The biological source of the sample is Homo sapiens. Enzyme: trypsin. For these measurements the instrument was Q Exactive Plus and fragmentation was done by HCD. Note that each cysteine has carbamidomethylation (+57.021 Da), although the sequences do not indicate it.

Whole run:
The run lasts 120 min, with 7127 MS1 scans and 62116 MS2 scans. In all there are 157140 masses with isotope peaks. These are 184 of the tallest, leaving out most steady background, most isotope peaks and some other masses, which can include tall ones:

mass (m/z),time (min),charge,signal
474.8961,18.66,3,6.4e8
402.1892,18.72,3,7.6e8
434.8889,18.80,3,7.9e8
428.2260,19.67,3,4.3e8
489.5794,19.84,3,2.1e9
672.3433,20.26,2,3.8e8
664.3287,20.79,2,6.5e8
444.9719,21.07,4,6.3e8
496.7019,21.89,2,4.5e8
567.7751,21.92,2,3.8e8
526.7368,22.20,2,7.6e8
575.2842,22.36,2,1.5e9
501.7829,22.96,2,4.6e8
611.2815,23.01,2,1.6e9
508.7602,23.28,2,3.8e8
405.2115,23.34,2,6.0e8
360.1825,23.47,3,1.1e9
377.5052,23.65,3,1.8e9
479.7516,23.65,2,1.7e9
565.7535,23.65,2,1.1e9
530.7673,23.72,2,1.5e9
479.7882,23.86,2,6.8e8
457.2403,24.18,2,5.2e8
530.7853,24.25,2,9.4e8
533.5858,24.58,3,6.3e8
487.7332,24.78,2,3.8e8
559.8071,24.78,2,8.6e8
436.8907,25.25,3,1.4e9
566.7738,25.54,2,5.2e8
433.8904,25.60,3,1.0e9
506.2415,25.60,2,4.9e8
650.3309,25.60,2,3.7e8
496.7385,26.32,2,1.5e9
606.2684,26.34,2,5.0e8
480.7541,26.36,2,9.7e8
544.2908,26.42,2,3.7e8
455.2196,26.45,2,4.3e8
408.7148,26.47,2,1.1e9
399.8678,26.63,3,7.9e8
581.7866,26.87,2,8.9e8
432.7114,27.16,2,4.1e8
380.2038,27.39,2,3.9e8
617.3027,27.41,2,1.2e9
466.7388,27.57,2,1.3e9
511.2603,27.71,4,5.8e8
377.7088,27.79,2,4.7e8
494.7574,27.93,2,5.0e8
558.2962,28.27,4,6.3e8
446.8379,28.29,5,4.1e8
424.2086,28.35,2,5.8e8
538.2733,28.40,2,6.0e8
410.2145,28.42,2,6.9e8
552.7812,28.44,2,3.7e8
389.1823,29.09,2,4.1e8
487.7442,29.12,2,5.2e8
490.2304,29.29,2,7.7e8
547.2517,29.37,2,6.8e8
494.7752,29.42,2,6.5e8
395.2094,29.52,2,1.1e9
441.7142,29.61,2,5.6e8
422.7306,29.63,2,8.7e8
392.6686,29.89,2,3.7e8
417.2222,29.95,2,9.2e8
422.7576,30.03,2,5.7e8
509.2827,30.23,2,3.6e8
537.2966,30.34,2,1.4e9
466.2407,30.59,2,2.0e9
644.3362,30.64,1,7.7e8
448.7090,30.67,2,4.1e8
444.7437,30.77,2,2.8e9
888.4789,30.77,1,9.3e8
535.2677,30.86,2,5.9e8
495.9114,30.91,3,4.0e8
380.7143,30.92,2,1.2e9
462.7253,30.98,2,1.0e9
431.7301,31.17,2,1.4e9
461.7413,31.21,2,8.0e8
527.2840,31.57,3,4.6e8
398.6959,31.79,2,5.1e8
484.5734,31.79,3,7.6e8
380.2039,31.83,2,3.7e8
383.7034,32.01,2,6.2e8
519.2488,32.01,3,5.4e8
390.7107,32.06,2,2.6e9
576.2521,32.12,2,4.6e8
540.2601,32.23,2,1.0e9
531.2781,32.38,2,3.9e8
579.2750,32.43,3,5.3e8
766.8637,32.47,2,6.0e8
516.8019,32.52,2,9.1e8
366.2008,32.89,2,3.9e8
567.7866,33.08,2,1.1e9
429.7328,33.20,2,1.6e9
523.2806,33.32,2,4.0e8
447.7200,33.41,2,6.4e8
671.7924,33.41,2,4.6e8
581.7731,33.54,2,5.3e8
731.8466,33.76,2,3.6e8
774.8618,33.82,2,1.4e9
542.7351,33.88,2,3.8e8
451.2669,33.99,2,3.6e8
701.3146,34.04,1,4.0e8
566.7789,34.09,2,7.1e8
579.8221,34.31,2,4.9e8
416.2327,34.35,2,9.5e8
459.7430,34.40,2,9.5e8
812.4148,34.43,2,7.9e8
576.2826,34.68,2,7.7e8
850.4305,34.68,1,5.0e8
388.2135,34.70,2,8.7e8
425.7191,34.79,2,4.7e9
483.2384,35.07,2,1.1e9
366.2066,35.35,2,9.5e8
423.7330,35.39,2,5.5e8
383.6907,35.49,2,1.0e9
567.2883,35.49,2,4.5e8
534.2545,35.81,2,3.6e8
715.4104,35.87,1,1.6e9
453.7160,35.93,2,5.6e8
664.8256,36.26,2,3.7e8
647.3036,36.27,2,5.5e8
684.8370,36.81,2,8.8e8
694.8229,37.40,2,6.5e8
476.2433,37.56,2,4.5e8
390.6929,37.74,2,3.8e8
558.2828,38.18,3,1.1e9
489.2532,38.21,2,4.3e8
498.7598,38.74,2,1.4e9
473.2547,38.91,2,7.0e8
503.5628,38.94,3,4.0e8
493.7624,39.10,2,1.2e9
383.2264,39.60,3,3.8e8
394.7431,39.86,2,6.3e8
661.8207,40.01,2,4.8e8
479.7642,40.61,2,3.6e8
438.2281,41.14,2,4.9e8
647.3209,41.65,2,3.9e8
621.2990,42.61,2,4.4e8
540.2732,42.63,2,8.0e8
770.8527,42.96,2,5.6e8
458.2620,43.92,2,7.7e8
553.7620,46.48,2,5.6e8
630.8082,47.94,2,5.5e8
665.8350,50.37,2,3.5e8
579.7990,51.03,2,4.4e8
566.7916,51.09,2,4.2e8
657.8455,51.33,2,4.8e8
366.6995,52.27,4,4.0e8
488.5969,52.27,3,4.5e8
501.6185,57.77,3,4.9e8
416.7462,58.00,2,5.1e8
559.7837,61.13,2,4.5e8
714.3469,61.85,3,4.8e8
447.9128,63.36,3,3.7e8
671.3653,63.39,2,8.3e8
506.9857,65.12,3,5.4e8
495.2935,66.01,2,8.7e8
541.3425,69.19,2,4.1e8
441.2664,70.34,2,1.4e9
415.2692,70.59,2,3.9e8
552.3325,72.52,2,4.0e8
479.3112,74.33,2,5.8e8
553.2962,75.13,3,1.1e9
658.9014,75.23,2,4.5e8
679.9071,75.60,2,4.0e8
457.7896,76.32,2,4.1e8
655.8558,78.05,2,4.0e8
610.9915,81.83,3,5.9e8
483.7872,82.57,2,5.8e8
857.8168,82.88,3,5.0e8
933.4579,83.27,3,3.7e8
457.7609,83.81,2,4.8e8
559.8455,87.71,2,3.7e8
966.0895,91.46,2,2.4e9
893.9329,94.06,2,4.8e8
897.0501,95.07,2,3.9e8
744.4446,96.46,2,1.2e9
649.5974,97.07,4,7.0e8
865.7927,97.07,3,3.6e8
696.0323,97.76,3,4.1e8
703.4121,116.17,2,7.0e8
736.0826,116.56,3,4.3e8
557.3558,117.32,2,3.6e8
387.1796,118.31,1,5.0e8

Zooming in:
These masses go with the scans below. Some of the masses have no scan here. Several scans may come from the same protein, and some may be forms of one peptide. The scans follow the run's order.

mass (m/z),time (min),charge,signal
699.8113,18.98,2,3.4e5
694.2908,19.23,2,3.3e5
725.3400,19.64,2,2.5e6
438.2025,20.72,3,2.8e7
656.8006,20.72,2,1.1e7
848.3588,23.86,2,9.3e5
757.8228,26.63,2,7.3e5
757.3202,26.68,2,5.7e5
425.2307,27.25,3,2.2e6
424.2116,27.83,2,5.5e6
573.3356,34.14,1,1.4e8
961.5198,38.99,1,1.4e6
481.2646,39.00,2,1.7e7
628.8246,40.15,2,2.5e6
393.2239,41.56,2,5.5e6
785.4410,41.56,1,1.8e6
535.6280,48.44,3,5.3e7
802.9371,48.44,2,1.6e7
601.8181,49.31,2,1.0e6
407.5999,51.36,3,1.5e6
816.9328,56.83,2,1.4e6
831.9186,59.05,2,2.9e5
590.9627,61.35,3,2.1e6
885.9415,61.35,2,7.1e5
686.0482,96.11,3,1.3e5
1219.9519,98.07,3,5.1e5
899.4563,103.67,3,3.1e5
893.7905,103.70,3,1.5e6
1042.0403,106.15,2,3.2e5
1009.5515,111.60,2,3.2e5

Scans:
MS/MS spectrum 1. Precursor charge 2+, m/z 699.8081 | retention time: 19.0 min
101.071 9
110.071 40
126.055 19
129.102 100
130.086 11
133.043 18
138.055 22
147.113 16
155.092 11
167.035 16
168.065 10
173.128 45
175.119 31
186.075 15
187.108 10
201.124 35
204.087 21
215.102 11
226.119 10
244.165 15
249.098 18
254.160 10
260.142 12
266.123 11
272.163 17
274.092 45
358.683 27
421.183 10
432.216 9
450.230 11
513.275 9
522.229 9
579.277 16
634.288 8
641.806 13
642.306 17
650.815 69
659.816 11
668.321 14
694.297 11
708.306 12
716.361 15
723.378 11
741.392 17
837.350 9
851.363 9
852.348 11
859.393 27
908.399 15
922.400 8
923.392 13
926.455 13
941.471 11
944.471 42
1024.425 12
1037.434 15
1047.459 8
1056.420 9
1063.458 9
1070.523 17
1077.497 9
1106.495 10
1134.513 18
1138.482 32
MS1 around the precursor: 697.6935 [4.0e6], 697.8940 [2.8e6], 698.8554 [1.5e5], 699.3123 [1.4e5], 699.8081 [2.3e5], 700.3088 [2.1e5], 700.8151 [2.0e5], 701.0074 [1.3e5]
Assignment: TVAATNM[+15.9949]N[+0.9840]ETSSR
Estimated confidence: 0.70
Runners-up: MKTEAESNSNMR via the M+1 peak [0.10]
The fragments do not clearly separate these candidates.
Annotation for the leading candidate:
173.128  a2
175.119  y1
201.124  b2
244.165  a3
272.163  b3
432.216  y4-H2O
450.230  y4
579.277  y5
694.297  y6
1056.420  y9
1063.458  y10-CH4SO

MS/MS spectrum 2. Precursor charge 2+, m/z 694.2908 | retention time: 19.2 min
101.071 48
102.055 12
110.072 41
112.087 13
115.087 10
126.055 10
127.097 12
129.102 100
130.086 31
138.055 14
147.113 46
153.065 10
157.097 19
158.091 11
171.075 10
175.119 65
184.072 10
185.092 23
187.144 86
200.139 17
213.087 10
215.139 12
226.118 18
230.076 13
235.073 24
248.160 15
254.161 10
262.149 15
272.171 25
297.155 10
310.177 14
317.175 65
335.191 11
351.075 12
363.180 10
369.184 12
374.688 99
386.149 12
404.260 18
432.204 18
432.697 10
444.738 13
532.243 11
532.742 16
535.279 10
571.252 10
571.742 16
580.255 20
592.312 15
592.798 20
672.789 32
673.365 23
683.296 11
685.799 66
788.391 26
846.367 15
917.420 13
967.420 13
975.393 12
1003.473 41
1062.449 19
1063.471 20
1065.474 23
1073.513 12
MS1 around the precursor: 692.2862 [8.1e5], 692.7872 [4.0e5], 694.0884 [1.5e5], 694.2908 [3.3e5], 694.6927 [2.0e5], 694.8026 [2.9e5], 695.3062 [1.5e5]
Assignment: none found

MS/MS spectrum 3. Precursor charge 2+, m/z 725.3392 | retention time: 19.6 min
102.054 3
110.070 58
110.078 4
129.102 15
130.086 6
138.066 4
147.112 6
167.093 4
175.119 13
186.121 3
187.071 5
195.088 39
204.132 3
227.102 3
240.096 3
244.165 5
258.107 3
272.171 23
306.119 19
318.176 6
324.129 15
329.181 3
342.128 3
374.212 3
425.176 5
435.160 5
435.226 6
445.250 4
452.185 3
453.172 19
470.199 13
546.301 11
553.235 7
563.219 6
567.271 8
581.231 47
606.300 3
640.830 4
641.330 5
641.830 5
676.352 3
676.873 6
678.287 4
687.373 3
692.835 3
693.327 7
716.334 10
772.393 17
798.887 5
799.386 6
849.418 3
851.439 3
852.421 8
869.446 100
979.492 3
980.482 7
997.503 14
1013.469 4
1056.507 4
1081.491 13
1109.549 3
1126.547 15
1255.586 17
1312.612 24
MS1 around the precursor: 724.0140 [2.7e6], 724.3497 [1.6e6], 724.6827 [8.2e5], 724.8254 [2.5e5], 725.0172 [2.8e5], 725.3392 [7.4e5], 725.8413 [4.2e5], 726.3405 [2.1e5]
Assignment: HGEEQPPETAAQR
Estimated confidence: 0.99
Runners-up: n/a
Annotation:
102.054  imm E
110.070  imm H
167.093  a2
175.119  y1
187.071  int. GE
195.088  b2
227.102  int. PE
240.096  int. EQ-H2O
258.107  int. EQ
306.119  b3-H2O
324.129  b3
374.212  y3
425.176  a4
435.160  b4-H2O
435.226  y8++
445.250  y4
453.172  b4
546.301  y5
553.235  a5
563.219  b5-H2O
581.231  b5
678.287  b6
716.334  parent-H2O++
772.393  y7
851.439  y8-H2O
852.421  y8-NH3
869.446  y8
979.492  y9-H2O
980.482  y9-NH3
997.503  y9
1126.547  y10
1255.586  y11
1312.612  y12

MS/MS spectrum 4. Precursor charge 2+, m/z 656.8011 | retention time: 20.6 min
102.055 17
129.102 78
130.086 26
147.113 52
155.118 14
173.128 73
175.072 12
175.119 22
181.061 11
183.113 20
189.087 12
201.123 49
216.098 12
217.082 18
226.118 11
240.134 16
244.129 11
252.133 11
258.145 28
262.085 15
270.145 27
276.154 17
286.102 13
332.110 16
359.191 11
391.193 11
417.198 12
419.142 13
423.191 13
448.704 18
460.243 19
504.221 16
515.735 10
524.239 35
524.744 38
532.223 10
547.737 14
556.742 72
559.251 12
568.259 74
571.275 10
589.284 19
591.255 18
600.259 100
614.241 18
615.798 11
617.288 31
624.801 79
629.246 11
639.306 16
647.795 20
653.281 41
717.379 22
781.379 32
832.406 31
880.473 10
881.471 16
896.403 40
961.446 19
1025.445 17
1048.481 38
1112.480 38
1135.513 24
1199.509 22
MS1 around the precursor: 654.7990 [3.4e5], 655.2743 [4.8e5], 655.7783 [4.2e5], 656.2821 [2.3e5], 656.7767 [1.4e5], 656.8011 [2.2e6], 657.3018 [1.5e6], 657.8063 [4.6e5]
Assignment: LSSEDKETM[+15.9949]EK
Estimated confidence: 0.99
Runners-up: n/a
Annotation:
102.055  imm E
129.102  y1-H2O
130.086  y1-NH3
147.113  y1
173.128  a2
175.072  int. SS
183.113  b2-H2O
189.087  int. SE-CO
201.123  b2
217.082  int. SE
244.129  int. DK
258.145  y2-H2O
270.145  b3-H2O
276.154  y2
332.110  int. SED
359.191  y3-CH4SO
391.193  y6++
417.198  b4
419.142  int. SSED
423.191  y3
448.704  y7++
460.243  y4-CH4SO
504.221  y8-H2O++
524.239  y4
524.744  y9-CH4SO++
532.223  b5
547.737  y9-H2O++
556.742  y9++
568.259  y10-CH4SO++
589.284  y5-CH4SO
591.255  y10-H2O++
600.259  y10++
624.801  parent-CH4SO++
647.795  parent-H2O++
653.281  y5
717.379  y6-CH4SO
781.379  y6
832.406  y7-CH4SO
896.403  y7
961.446  y8-CH4SO
1025.445  y8
1048.481  y9-CH4SO
1112.480  y9
1135.513  y10-CH4SO
1199.509  y10

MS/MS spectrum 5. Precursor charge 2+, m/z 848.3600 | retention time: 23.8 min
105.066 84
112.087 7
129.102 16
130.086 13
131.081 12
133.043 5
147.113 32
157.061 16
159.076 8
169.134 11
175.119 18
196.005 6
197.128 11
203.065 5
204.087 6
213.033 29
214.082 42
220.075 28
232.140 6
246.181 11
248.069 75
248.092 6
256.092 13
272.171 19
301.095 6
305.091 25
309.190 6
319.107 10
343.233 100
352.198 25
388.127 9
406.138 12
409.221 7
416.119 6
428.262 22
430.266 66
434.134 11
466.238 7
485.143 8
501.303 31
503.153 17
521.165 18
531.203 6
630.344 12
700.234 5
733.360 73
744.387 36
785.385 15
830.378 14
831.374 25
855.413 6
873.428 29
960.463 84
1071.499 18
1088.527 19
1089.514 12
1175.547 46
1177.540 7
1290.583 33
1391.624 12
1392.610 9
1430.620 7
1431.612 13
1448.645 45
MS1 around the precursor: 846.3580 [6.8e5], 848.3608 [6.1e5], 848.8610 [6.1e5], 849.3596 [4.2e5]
Assignment: SCGTDSQSENEASPVK
Estimated confidence: 0.99
Runners-up: n/a
Annotation:
129.102  y1-H2O
130.086  y1-NH3
131.081  int. GT-CO
133.043  imm C(cam)
147.113  y1
159.076  int. GT
169.134  int. PV-CO
197.128  int. PV
203.065  int. DS
220.075  a2
246.181  y2
248.069  b2
301.095  int. CGT-H2O
305.091  b3
319.107  int. CGT
343.233  y3
388.127  b4-H2O
406.138  b4
430.266  y4
434.134  int. CGTD
501.303  y5
503.153  b5-H2O
521.165  b5
630.344  y6
744.387  y7
855.413  y8-H2O
873.428  y8
960.463  y9
1071.499  y10-NH3
1088.527  y10
1175.547  y11
1290.583  y12
1391.624  y13
1431.612  y14-NH3
1448.645  y14

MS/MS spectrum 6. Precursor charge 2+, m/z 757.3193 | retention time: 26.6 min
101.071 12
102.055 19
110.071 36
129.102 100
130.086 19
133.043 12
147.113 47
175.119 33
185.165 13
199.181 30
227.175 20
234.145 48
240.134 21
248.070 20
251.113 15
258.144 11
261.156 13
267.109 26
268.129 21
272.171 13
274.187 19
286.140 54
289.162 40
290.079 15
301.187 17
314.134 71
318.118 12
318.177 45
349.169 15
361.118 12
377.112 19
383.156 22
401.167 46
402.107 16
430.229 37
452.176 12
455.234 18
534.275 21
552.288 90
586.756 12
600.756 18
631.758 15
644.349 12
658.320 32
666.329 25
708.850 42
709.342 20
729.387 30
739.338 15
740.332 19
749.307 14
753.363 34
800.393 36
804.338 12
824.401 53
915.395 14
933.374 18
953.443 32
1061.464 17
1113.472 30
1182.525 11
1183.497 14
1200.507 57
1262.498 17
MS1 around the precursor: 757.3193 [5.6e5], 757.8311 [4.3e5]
Assignment: [+27.9949]-DGISCEASNPHGNK
Estimated confidence: 0.90
Runners-up: n/a
Annotation:
102.055  imm E
110.071  imm H
129.102  y1-H2O
130.086  y1-NH3
133.043  imm C(cam)
147.113  y1
240.134  int. GIS-H2O
248.070  int. SC
258.144  int. GIS
261.156  y2
286.140  a3
290.079  int. CE
314.134  b3
318.177  y3
361.118  int. CEA
377.112  int. SCE
383.156  b4-H2O
401.167  b4
455.234  y4
552.288  y5
600.756  y11++
666.329  y6
753.363  y7
824.401  y8
953.443  y9
1113.472  y10
1200.507  y11

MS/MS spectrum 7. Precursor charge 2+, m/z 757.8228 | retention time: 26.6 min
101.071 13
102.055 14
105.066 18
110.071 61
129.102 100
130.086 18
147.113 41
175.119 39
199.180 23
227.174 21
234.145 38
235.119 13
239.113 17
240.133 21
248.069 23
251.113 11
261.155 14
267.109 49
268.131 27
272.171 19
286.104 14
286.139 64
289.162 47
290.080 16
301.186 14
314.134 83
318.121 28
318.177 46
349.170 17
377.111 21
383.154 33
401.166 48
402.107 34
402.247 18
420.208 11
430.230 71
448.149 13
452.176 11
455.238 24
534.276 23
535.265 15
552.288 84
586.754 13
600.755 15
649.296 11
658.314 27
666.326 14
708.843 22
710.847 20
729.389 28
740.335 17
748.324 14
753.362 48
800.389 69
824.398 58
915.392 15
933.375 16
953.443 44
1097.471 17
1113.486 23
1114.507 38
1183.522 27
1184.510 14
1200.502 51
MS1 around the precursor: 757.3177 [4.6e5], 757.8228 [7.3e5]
Assignment: TPDYCSLSCPEGK via the M+1 peak
Estimated confidence: 0.25
Runners-up: n/a
Annotation:
102.055  imm E
129.102  y1-H2O
130.086  y1-NH3
147.113  y1
286.139  a3
314.134  b3
430.230  y4
600.755  y10++
1200.502  y10

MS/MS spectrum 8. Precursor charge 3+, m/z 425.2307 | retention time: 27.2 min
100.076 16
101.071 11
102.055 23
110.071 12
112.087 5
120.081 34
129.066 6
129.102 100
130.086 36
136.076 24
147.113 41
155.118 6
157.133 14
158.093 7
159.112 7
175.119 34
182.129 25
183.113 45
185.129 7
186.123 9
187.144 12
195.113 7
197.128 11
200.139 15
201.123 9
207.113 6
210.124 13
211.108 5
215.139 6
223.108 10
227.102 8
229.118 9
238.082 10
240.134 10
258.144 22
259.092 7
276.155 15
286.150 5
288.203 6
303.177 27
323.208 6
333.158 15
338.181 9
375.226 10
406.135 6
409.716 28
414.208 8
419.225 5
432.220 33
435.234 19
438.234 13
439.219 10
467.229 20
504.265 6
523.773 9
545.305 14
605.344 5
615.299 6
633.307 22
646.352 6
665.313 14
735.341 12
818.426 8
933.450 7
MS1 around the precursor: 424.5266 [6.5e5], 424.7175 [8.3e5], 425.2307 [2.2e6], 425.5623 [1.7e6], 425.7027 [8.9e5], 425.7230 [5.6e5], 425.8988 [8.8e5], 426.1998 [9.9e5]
Assignment: QVLDGKEEVEK
Estimated confidence: 0.90
Runners-up: n/a
Annotation:
101.071  a1
102.055  imm E
129.102  y1-H2O
130.086  y1-NH3
147.113  y1
200.139  a2
210.124  b2-H2O
211.108  b2-NH3
258.144  y2-H2O
276.155  y2
323.208  b3-H2O
375.226  y3
409.716  y7++
419.225  parent-H2O+++
438.234  b4-H2O
439.219  b4-NH3
467.229  y8++
504.265  y4
523.773  y9++
615.299  y5-H2O
633.307  y5
818.426  y7
933.450  y8

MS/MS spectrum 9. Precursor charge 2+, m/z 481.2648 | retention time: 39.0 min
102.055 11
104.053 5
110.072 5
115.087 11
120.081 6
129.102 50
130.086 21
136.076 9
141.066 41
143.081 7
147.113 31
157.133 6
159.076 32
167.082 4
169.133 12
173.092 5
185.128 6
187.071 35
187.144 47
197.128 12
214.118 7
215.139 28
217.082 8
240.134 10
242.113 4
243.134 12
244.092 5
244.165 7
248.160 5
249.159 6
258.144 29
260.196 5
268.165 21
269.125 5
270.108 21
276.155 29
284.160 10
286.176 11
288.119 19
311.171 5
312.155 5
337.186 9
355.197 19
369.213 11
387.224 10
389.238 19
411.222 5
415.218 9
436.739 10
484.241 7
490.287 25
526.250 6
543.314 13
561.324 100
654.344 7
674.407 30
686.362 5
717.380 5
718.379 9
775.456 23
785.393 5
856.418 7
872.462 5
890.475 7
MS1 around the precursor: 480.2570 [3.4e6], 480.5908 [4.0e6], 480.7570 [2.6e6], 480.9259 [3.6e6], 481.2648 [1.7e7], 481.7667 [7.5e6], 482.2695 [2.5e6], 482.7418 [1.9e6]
Assignment: ADTIATIEK
Estimated confidence: 0.99
Runners-up: n/a
Annotation:
102.055  imm E
129.102  y1-H2O
130.086  y1-NH3
147.113  y1
157.133  int. IA-CO
159.076  a2
173.092  int. AT
185.128  int. IA
187.071  b2
187.144  int. TI-CO
197.128  int. TI-H2O
215.139  int. TI
217.082  int. DT
243.134  int. IE
258.144  y2-H2O
268.165  int. TIA-H2O
270.108  b3-H2O
276.155  y2
286.176  int. TIA
288.119  b3
387.224  int. TIAT
389.238  y3
415.218  int. ATIE
436.739  y8-H2O++
490.287  y4
543.314  y5-H2O
561.324  y5
674.407  y6
775.456  y7
890.475  y8

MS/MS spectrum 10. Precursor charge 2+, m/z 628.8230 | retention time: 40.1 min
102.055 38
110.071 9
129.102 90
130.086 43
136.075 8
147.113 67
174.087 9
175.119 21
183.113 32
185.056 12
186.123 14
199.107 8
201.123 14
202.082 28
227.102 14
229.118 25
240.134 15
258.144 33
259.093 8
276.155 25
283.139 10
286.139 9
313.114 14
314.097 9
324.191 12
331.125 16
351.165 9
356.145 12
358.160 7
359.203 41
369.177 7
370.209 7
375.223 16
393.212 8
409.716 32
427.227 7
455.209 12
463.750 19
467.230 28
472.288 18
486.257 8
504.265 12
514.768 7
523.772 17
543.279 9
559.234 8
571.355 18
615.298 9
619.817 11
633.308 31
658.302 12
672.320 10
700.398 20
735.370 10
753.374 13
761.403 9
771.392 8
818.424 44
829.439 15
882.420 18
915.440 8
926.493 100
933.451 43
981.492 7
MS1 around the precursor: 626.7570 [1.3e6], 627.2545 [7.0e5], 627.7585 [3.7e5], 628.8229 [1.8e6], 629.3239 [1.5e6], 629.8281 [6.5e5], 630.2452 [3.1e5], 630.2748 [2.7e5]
Relative to scan 8, the neutral mass is about 17.04 Da lighter. Shared peaks include that scan's y3, y4, y5, y7, y7++, y8, y8++ and y9++.
Assignment: [-17.0265]-QVLDGKEEVEK
Estimated confidence: 0.99
Runners-up: n/a
Annotation:
102.055  imm E
129.102  y1-H2O
130.086  y1-NH3
147.113  y1
183.113  a2
186.123  int. GK
201.123  int. LD-CO
229.118  int. LD
258.144  y2-H2O
259.093  int. EE
276.155  y2
286.139  int. LDG
324.191  b3
358.160  int. EEV
375.223  y3
409.716  y7++
467.230  y8++
486.257  y4-H2O
504.265  y4
514.768  y9-H2O++
523.772  y9++
615.298  y5-H2O
619.817  parent-H2O++
633.308  y5
735.370  b7-H2O
753.374  b7
761.403  y6
818.424  y7
882.420  b8
915.440  y8-H2O
933.451  y8
981.492  b9

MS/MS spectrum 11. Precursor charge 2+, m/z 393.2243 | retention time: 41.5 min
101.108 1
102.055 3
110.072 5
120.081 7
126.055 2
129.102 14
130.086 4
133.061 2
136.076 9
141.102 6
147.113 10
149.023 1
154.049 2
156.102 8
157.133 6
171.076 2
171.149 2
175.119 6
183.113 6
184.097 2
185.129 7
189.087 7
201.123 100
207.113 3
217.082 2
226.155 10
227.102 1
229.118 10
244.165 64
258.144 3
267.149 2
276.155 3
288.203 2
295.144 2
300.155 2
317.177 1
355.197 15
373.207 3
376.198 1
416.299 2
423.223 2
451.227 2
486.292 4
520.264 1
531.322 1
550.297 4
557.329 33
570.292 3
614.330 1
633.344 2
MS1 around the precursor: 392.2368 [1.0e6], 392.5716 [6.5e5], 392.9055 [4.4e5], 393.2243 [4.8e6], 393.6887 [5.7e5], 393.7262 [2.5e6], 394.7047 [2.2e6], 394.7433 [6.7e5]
Assignment: DIALEPK
Estimated confidence: 0.99
Runners-up: n/a
Annotation:
101.108  imm K
102.055  imm E
129.102  y1-H2O
130.086  y1-NH3
147.113  y1
157.133  int. IA-CO
185.129  int. IA
201.123  a2
226.155  y2-H2O
227.102  int. EP
229.118  b2
244.165  y2
300.155  b3
355.197  y3-H2O
373.207  y3
486.292  y4
557.329  y5

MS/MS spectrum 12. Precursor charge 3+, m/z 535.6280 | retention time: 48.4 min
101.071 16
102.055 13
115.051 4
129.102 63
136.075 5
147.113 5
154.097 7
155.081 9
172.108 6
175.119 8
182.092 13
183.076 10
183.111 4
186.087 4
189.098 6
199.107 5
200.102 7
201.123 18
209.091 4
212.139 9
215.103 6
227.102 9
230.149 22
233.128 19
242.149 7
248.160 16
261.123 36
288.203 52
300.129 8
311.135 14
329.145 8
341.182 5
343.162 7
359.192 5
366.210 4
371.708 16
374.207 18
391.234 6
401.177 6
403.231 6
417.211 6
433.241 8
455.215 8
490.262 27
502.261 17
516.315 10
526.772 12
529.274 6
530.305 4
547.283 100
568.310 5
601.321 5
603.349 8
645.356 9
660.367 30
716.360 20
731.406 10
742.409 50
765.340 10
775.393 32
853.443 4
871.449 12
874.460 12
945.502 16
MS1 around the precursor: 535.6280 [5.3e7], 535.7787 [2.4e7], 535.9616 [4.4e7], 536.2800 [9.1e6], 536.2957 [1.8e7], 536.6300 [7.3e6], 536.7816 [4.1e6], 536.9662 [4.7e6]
Assignment: TKPYIQVDIGGGQTK
Estimated confidence: 0.99
Runners-up: n/a
Annotation:
101.071  imm Q
129.102  y1-H2O
136.075  imm Y
147.113  y1
212.139  b2-H2O
230.149  b2
248.160  y2
300.129  int. GGGQ
343.162  int. QVD
359.192  y3-NH3
366.210  b6++
374.207  int. PYI
433.241  y4
490.262  b4
529.274  y6-H2O
547.283  y6
603.349  b5
660.367  y7
716.360  int. PYIQVD
731.406  b6
775.393  y8
874.460  y9
945.502  b8
Probably mixed in: QAEPELDLR, 2+, precursor 535.78. Ions: y1 175.119, b2 200.102, y2 288.203, b3 329.145, y3 403.231, y4 516.315, y5 645.356, y6 742.409, y7 871.449

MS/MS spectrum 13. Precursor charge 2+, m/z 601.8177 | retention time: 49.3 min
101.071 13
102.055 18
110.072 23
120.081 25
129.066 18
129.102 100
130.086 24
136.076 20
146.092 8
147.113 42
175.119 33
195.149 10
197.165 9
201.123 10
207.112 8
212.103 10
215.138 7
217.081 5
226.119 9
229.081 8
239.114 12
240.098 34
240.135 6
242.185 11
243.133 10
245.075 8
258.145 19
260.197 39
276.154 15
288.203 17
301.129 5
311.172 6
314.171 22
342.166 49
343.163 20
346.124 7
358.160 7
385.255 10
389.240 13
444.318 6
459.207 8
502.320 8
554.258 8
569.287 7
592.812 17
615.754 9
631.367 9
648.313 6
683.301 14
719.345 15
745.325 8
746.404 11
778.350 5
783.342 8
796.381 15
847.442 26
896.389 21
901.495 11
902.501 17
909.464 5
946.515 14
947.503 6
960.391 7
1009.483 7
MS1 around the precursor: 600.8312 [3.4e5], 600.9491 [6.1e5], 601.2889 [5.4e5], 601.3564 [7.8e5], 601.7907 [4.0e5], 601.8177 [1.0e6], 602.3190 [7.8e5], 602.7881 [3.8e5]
Assignment: QQVTDELLEK
Estimated confidence: 0.99
Runners-up: n/a
Annotation:
101.071  a1
102.055  imm E
129.102  y1-H2O
130.086  y1-NH3
147.113  y1
239.114  b2-H2O
240.098  b2-NH3
258.145  y2-H2O
276.154  y2
346.124  int. TDE
358.160  int. DEL
389.240  y3
459.207  int. TDEL
502.320  y4
554.258  b5-H2O
592.812  parent-H2O++
631.367  y5
683.301  b6-H2O
746.404  y6
796.381  b7-H2O
847.442  y7
909.464  b8-H2O
946.515  y8

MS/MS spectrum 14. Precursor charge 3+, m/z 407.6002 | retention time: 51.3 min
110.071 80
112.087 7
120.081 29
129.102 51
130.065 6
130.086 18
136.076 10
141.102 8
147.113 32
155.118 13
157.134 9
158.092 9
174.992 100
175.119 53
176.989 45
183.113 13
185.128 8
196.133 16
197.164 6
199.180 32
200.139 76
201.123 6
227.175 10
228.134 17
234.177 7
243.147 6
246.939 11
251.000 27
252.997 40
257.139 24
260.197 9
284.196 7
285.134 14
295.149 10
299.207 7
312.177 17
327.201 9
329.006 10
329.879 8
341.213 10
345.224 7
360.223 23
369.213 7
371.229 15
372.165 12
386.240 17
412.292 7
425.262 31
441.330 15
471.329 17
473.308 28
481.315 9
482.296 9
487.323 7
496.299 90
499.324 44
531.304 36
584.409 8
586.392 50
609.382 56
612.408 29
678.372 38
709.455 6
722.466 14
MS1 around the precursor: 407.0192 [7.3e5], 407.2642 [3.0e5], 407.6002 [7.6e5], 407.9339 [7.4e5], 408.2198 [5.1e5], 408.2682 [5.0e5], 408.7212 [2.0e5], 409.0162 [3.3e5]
Assignment: KSGIIIIAIHR
Estimated confidence: 0.99
Runners-up: n/a
Annotation:
110.071  imm H
112.087  imm R-NH3
158.092  y1-NH3
175.119  y1
284.196  int. GII
295.149  y2-NH3
312.177  y2
369.213  b4-NH3
371.229  int. SGII
386.240  b4
425.262  y3
471.329  a5
481.315  b5-H2O
482.296  b5-NH3
496.299  y4
499.324  b5
584.409  a6
609.382  y5
612.408  b6
722.466  y6

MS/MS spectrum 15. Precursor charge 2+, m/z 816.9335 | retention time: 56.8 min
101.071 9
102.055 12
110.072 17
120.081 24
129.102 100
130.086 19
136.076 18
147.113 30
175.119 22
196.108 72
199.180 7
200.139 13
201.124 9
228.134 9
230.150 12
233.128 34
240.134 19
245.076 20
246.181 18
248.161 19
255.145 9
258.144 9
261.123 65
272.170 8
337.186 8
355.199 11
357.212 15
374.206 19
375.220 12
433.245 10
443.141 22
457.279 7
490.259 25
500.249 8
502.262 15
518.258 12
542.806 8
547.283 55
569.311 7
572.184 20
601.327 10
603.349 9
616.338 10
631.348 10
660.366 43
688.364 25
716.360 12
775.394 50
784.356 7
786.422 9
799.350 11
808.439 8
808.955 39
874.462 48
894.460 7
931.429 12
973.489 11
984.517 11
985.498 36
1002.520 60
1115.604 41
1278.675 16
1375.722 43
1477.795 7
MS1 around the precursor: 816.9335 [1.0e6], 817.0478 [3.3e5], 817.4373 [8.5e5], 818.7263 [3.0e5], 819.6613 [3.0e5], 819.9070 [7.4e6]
Compared with scan 12, this peptide measures about 27.99 Da heavier. Recurring here: that scan's y1, y2, y6, y7, y8 and y9. Moved by the same mass: that scan's b2 to 258.144, b4 to 518.258, b5 to 631.348.
Assignment: [+27.9949]-TKPYIQVDIGGGQTK
Estimated confidence: 0.70
Runners-up: TK[+27.9949]PYIQVDIGGGQTK [0.20]
Same sequence; the site is what is uncertain.
Annotation for the leading candidate:
101.071  imm Q
102.055  a1
129.102  y1-H2O
130.086  y1-NH3
136.076  imm Y
147.113  y1
200.139  int. QV-CO
228.134  int. QV
230.150  a2
233.128  int. PY-CO
240.134  b2-H2O
248.161  y2
258.144  b2
261.123  int. PY
337.186  b3-H2O
355.199  b3
374.206  int. PYI
490.259  y5
500.249  b4-H2O
502.262  int. PYIQ
518.258  b4
547.283  y6
603.349  a5
631.348  b5
660.366  y7
688.364  y13++
716.360  int. PYIQVD
775.394  y8
874.462  y9
984.517  y10-H2O
985.498  y10-NH3
1002.520  y10
1115.604  y11
1278.675  y12
1375.722  y13

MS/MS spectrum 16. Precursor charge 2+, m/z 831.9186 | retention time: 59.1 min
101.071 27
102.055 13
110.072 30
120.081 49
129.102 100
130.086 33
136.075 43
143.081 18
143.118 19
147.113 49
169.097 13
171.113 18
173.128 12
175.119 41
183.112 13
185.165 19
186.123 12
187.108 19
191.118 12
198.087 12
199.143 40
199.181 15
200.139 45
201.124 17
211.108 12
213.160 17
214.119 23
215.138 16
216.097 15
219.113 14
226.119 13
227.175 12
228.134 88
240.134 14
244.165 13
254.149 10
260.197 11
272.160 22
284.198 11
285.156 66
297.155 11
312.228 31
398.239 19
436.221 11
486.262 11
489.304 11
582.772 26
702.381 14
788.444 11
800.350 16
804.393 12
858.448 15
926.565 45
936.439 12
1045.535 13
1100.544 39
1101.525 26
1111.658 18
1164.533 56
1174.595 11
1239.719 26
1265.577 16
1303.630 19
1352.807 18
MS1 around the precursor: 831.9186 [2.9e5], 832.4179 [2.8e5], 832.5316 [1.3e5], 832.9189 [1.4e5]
Assignment: NLGLTPMDQGSLM[+15.9949]AAK
Estimated confidence: 0.90
Runners-up: n/a
Annotation:
101.071  imm Q
129.102  y1-H2O
130.086  y1-NH3
147.113  y1
200.139  a2
201.124  y2-NH3
211.108  b2-NH3
228.134  b2
272.160  y3-NH3
284.198  int. LGL
285.156  b3
398.239  b4
436.221  y4
582.772  y11++
804.393  y8-NH3
936.439  y9
1100.544  y11-CH4SO
1164.533  y11
1265.577  y12

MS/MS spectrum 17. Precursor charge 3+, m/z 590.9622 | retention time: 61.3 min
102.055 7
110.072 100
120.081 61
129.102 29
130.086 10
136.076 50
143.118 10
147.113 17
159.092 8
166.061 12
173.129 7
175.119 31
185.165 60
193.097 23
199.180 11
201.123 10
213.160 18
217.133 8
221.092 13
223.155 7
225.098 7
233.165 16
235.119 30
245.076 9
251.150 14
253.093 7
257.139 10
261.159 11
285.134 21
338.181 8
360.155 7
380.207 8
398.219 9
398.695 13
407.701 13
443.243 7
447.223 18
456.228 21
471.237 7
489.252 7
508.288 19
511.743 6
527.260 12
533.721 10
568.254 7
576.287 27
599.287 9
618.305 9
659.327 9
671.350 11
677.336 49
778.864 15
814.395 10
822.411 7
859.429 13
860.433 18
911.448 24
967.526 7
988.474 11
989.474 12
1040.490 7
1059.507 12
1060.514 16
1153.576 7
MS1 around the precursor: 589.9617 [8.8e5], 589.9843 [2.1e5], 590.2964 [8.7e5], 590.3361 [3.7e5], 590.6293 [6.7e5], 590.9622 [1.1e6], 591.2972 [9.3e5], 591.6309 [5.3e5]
Assignment: GYLHFLEPHTSGWAR
Estimated confidence: 0.99
Runners-up: n/a
Annotation:
102.055  imm E
110.072  imm H
120.081  imm F
136.076  imm Y
159.092  imm W
175.119  y1
193.097  a2
221.092  b2
223.155  int. LH-CO
233.165  int. FL-CO
235.119  int. PH
251.150  int. LH
257.139  int. HF-CO
261.159  int. FL
285.134  int. HF
398.219  int. LHF
398.695  y7-H2O++
407.701  y7++
443.243  a4
447.223  y8-H2O++
456.228  y8++
471.237  b4
489.252  y4
511.743  y9-H2O++
527.260  int. HFLE
576.287  y5
618.305  b5
659.327  y6-H2O
677.336  y6
814.395  y7
860.433  b7
911.448  y8
1040.490  y9
1153.576  y10

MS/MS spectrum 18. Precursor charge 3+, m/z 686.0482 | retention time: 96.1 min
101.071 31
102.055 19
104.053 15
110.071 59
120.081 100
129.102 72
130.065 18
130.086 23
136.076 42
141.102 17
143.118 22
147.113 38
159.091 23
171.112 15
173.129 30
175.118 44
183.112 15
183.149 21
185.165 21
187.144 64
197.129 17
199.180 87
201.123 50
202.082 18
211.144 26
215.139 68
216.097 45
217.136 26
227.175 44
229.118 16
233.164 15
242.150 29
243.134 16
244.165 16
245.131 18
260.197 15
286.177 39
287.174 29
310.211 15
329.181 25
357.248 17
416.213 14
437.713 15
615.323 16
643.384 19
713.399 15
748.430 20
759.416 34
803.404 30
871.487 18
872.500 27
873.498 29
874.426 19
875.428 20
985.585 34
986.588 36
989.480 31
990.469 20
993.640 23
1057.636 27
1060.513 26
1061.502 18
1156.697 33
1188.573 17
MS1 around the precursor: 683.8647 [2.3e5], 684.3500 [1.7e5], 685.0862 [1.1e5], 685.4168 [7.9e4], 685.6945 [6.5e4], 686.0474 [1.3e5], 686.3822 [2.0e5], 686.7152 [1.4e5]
Assignment: LSSQLILLQAWTSHLW[+31.9898]K
Estimated confidence: 0.85
Runners-up: n/a
Annotation:
101.071  imm Q
110.071  imm H
129.102  y1-H2O
130.086  y1-NH3
147.113  y1
159.091  imm W
173.129  a2
183.112  b2-H2O
201.123  b2
416.213  b4
615.323  y4
803.404  y6
989.480  y7
1060.513  y8
1188.573  y9

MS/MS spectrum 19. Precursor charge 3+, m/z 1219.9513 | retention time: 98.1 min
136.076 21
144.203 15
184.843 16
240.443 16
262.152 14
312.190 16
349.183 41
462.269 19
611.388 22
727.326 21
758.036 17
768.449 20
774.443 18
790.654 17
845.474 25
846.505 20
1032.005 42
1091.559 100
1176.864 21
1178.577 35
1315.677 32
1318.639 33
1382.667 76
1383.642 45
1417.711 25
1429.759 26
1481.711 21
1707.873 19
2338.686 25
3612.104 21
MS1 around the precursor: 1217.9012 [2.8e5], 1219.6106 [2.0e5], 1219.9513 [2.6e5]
Assignment: LRDLLYAQ[+0.9840]GLGDITDMTNALVGM[+15.9949]SPSSSLSALSSR via the M+1 peak
Estimated confidence: 0.45
Runners-up: LRDLLYAQGLGDITDMTN[+0.9840]ALVGM[+15.9949]SPSSSLSALSSR via the M+1 peak [0.25]; LRDLLYAQGLGDITDMTNALVGM[+15.9949]SPSSSLSALSSR via the M+2 peak [0.20]
A deamidated peptide is hard to tell from a heavier isotope of the unmodified one.
Annotation for the leading candidate:
136.076  imm Y
262.152  y2
349.183  y3
462.269  y4
611.388  b5
774.443  b6
845.474  b7
1032.005  b19++
1091.559  y11
1382.667  y14
1429.759  b13
1481.711  y15

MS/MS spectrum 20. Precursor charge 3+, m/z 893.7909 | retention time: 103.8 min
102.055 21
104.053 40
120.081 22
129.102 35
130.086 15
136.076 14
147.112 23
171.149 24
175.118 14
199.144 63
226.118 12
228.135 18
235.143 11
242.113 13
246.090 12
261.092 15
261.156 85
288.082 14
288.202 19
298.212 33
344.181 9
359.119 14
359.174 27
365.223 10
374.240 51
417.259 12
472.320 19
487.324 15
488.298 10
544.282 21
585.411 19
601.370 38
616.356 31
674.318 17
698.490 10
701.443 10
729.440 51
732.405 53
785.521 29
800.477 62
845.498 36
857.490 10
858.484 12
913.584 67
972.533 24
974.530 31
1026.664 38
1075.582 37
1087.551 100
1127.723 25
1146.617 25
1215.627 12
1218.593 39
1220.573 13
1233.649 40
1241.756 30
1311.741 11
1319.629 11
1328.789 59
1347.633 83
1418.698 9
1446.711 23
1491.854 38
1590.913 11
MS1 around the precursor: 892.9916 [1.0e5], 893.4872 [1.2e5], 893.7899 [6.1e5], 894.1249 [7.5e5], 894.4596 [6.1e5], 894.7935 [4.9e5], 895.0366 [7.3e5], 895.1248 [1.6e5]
Assignment: RLFAQLAGDDMEVSATELMNILNK
Estimated confidence: 0.99
Runners-up: n/a
Annotation:
102.055  imm E
104.053  imm M
120.081  imm F
129.102  y1-H2O
130.086  y1-NH3
147.112  y1
228.135  int. NI
246.090  int. MN
261.092  int. ME
261.156  y2
288.082  int. GDD
344.181  int. TEL
359.119  int. AGDD
359.174  int. LMN
365.223  b6++
374.240  y3
417.259  b3
487.324  y4
488.298  b4
544.282  b10++
601.370  y5
616.356  b5
674.318  b12++
701.443  a6
729.440  b6
732.405  y6
800.477  b7
845.498  y7
857.490  b8
972.533  b9
974.530  y8
1075.582  y9
1087.551  b10
1146.617  y10
1218.593  b11
1233.649  y11
1347.633  b12
1418.698  a13
1446.711  b13

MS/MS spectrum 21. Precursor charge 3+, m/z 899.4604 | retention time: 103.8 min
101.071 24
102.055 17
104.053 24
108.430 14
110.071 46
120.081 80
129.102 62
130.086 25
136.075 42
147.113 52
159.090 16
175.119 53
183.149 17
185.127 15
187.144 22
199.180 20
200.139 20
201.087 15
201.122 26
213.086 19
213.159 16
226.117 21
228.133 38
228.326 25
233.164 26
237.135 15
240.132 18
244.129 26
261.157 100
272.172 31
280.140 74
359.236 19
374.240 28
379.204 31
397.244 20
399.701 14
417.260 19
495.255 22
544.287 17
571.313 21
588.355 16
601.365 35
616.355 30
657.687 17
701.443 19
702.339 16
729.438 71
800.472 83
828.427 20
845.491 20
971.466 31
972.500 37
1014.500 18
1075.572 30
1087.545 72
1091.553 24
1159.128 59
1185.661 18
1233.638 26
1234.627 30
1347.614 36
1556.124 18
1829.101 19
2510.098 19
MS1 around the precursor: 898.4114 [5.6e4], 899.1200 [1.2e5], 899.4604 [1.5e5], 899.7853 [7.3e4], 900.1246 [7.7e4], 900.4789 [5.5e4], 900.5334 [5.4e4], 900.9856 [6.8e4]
Assignment: RLFAQLAGDDM[+15.9949]EVSATELMNILNK via the M+1 peak
Estimated confidence: 0.98
Runners-up: n/a
Annotation:
101.071  imm Q
102.055  imm E
104.053  imm M
120.081  imm F
129.102  y1-H2O
130.086  y1-NH3
147.113  y1
244.129  y2-NH3
261.157  y2
374.240  y3
417.260  b3
544.287  b10++
601.365  y5
616.355  b5
701.443  a6
729.438  b6
800.472  b7
845.491  y7
1075.572  y9
1087.545  b10
1233.638  y11

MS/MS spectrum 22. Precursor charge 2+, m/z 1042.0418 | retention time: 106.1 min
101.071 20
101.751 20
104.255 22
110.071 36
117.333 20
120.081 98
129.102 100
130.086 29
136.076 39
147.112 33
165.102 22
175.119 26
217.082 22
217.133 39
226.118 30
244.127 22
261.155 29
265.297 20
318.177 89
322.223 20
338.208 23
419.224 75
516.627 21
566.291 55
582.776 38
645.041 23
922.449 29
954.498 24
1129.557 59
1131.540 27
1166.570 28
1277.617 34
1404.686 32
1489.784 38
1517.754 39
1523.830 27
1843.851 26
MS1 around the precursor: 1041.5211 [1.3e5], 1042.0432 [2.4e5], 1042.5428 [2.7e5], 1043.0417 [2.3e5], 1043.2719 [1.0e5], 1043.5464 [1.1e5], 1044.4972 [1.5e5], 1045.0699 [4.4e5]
Assignment: [+27.9949]-VLPFFERPDFQLFTGNK
Estimated confidence: 0.90
Runners-up: n/a
Annotation:
101.071  imm Q
120.081  imm F
129.102  y1-H2O
130.086  y1-NH3
147.112  y1
244.127  y2-NH3
261.155  y2
318.177  y3
338.208  b3
419.224  y4
566.291  y5
954.498  y8
1129.557  b9
1166.570  y10
1404.686  b11
1489.784  a12
1517.754  b12

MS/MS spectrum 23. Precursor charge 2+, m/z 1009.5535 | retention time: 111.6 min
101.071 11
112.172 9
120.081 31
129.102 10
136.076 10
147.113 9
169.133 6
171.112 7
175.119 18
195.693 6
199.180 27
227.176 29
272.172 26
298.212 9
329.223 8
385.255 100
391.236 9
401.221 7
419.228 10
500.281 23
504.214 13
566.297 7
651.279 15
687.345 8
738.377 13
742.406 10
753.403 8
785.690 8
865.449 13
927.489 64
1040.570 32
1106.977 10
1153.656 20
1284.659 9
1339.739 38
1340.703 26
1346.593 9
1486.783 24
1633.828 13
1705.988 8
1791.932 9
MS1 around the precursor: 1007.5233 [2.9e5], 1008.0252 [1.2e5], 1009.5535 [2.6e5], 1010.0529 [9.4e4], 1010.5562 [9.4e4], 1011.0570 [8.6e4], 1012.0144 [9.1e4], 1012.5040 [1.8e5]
Assignment: ILASFFGELLGQEIDPLR
Estimated confidence: 0.99
Runners-up: n/a
Annotation:
101.071  imm Q
120.081  imm F
171.112  int. LG
175.119  y1
199.180  a2
227.176  b2
298.212  b3
385.255  y3
419.228  int. LASF
500.281  y4
742.406  y6
865.449  b8
927.489  y8
1040.570  y9
1153.656  y10
1339.739  y12
1486.783  y13
1633.828  b15
1791.932  y16

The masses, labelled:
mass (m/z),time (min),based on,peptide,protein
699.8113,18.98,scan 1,TVAATNM[+15.9949]N[+0.9840]ETSSR (uncertain),"KIF1A (or a close relative), if the peptide is right"
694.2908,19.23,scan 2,unlabelled,-
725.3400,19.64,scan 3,HGEEQPPETAAQR,ERO1A
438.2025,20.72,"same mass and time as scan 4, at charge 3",LSSEDKETM[+15.9949]EK,HSPA5
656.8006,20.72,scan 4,LSSEDKETM[+15.9949]EK,HSPA5
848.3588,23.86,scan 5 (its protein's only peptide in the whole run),SCGTDSQSENEASPVK,ZFAND3 (rests on one peptide)
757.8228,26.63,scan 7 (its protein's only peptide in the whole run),TPDYCSLSCPEGK via the M+1 peak (only a guess),"OTOGL, if the peptide is right (rests on one peptide)"
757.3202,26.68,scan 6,[+27.9949]-DGISCEASNPHGNK,BCAM
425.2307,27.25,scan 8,QVLDGKEEVEK,TMF1
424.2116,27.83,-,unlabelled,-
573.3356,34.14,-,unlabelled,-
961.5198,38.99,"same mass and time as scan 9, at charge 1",ADTIATIEK,USP4
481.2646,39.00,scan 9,ADTIATIEK,USP4
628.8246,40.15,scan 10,[-17.0265]-QVLDGKEEVEK,TMF1
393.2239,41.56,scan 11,DIALEPK,TMF1
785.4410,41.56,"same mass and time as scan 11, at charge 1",DIALEPK,TMF1
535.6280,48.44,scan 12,TKPYIQVDIGGGQTK,HSPA5
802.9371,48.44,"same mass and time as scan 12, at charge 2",TKPYIQVDIGGGQTK,HSPA5
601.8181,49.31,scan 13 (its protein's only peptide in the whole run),QQVTDELLEK,FBXL17 (rests on one peptide)
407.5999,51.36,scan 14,KSGIIIIAIHR,STEAP4
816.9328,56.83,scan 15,[+27.9949]-TKPYIQVDIGGGQTK (site uncertain),HSPA5
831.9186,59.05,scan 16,NLGLTPMDQGSLM[+15.9949]AAK,STEAP4
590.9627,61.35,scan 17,GYLHFLEPHTSGWAR,KIF1A
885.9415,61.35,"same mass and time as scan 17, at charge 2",GYLHFLEPHTSGWAR,KIF1A
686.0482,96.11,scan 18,LSSQLILLQAWTSHLW[+31.9898]K,EMC1
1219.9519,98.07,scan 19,LRDLLYAQ[+0.9840]GLGDITDMTNALVGM[+15.9949]SPSSSLSALSSR via the M+1 peak (uncertain),KIF1A
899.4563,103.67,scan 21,RLFAQLAGDDM[+15.9949]EVSATELMNILNK via the M+1 peak,CAPNS1
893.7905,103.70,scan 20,RLFAQLAGDDMEVSATELMNILNK,CAPNS1
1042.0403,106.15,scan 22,[+27.9949]-VLPFFERPDFQLFTGNK,ERO1A
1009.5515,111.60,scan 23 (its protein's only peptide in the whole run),ILASFFGELLGQEIDPLR,KYAT1 (rests on one peptide)

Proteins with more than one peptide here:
- Scans 3 and 22: 2 peptides of ERO1-like protein alpha (ERO1A, Q96HE7). These scans cover residues 22-34 and 318-334 of its 468 residues.
- Scans 4, 12 and 15: 2 peptides of Endoplasmic reticulum chaperone BiP (HSPA5, P11021). These scans cover residues 124-138 and 586-596 of its 654 residues.
- Scans 8, 10 and 11: 2 peptides of TATA element modulatory factor (TMF1, P82094). These scans cover residues 224-230 and 609-619 of its 1093 residues.
- Scans 14 and 16: 2 peptides of Metalloreductase STEAP4 (STEAP4, Q687X5). These scans cover residues 73-83 and 172-187 of its 459 residues.
- Scans 17 and 19: 2 peptides of Kinesin-like protein KIF1A (KIF1A, Q12756). These scans cover residues 379-413 and 1580-1594 of its 1690 residues. Scan 1 may belong here too.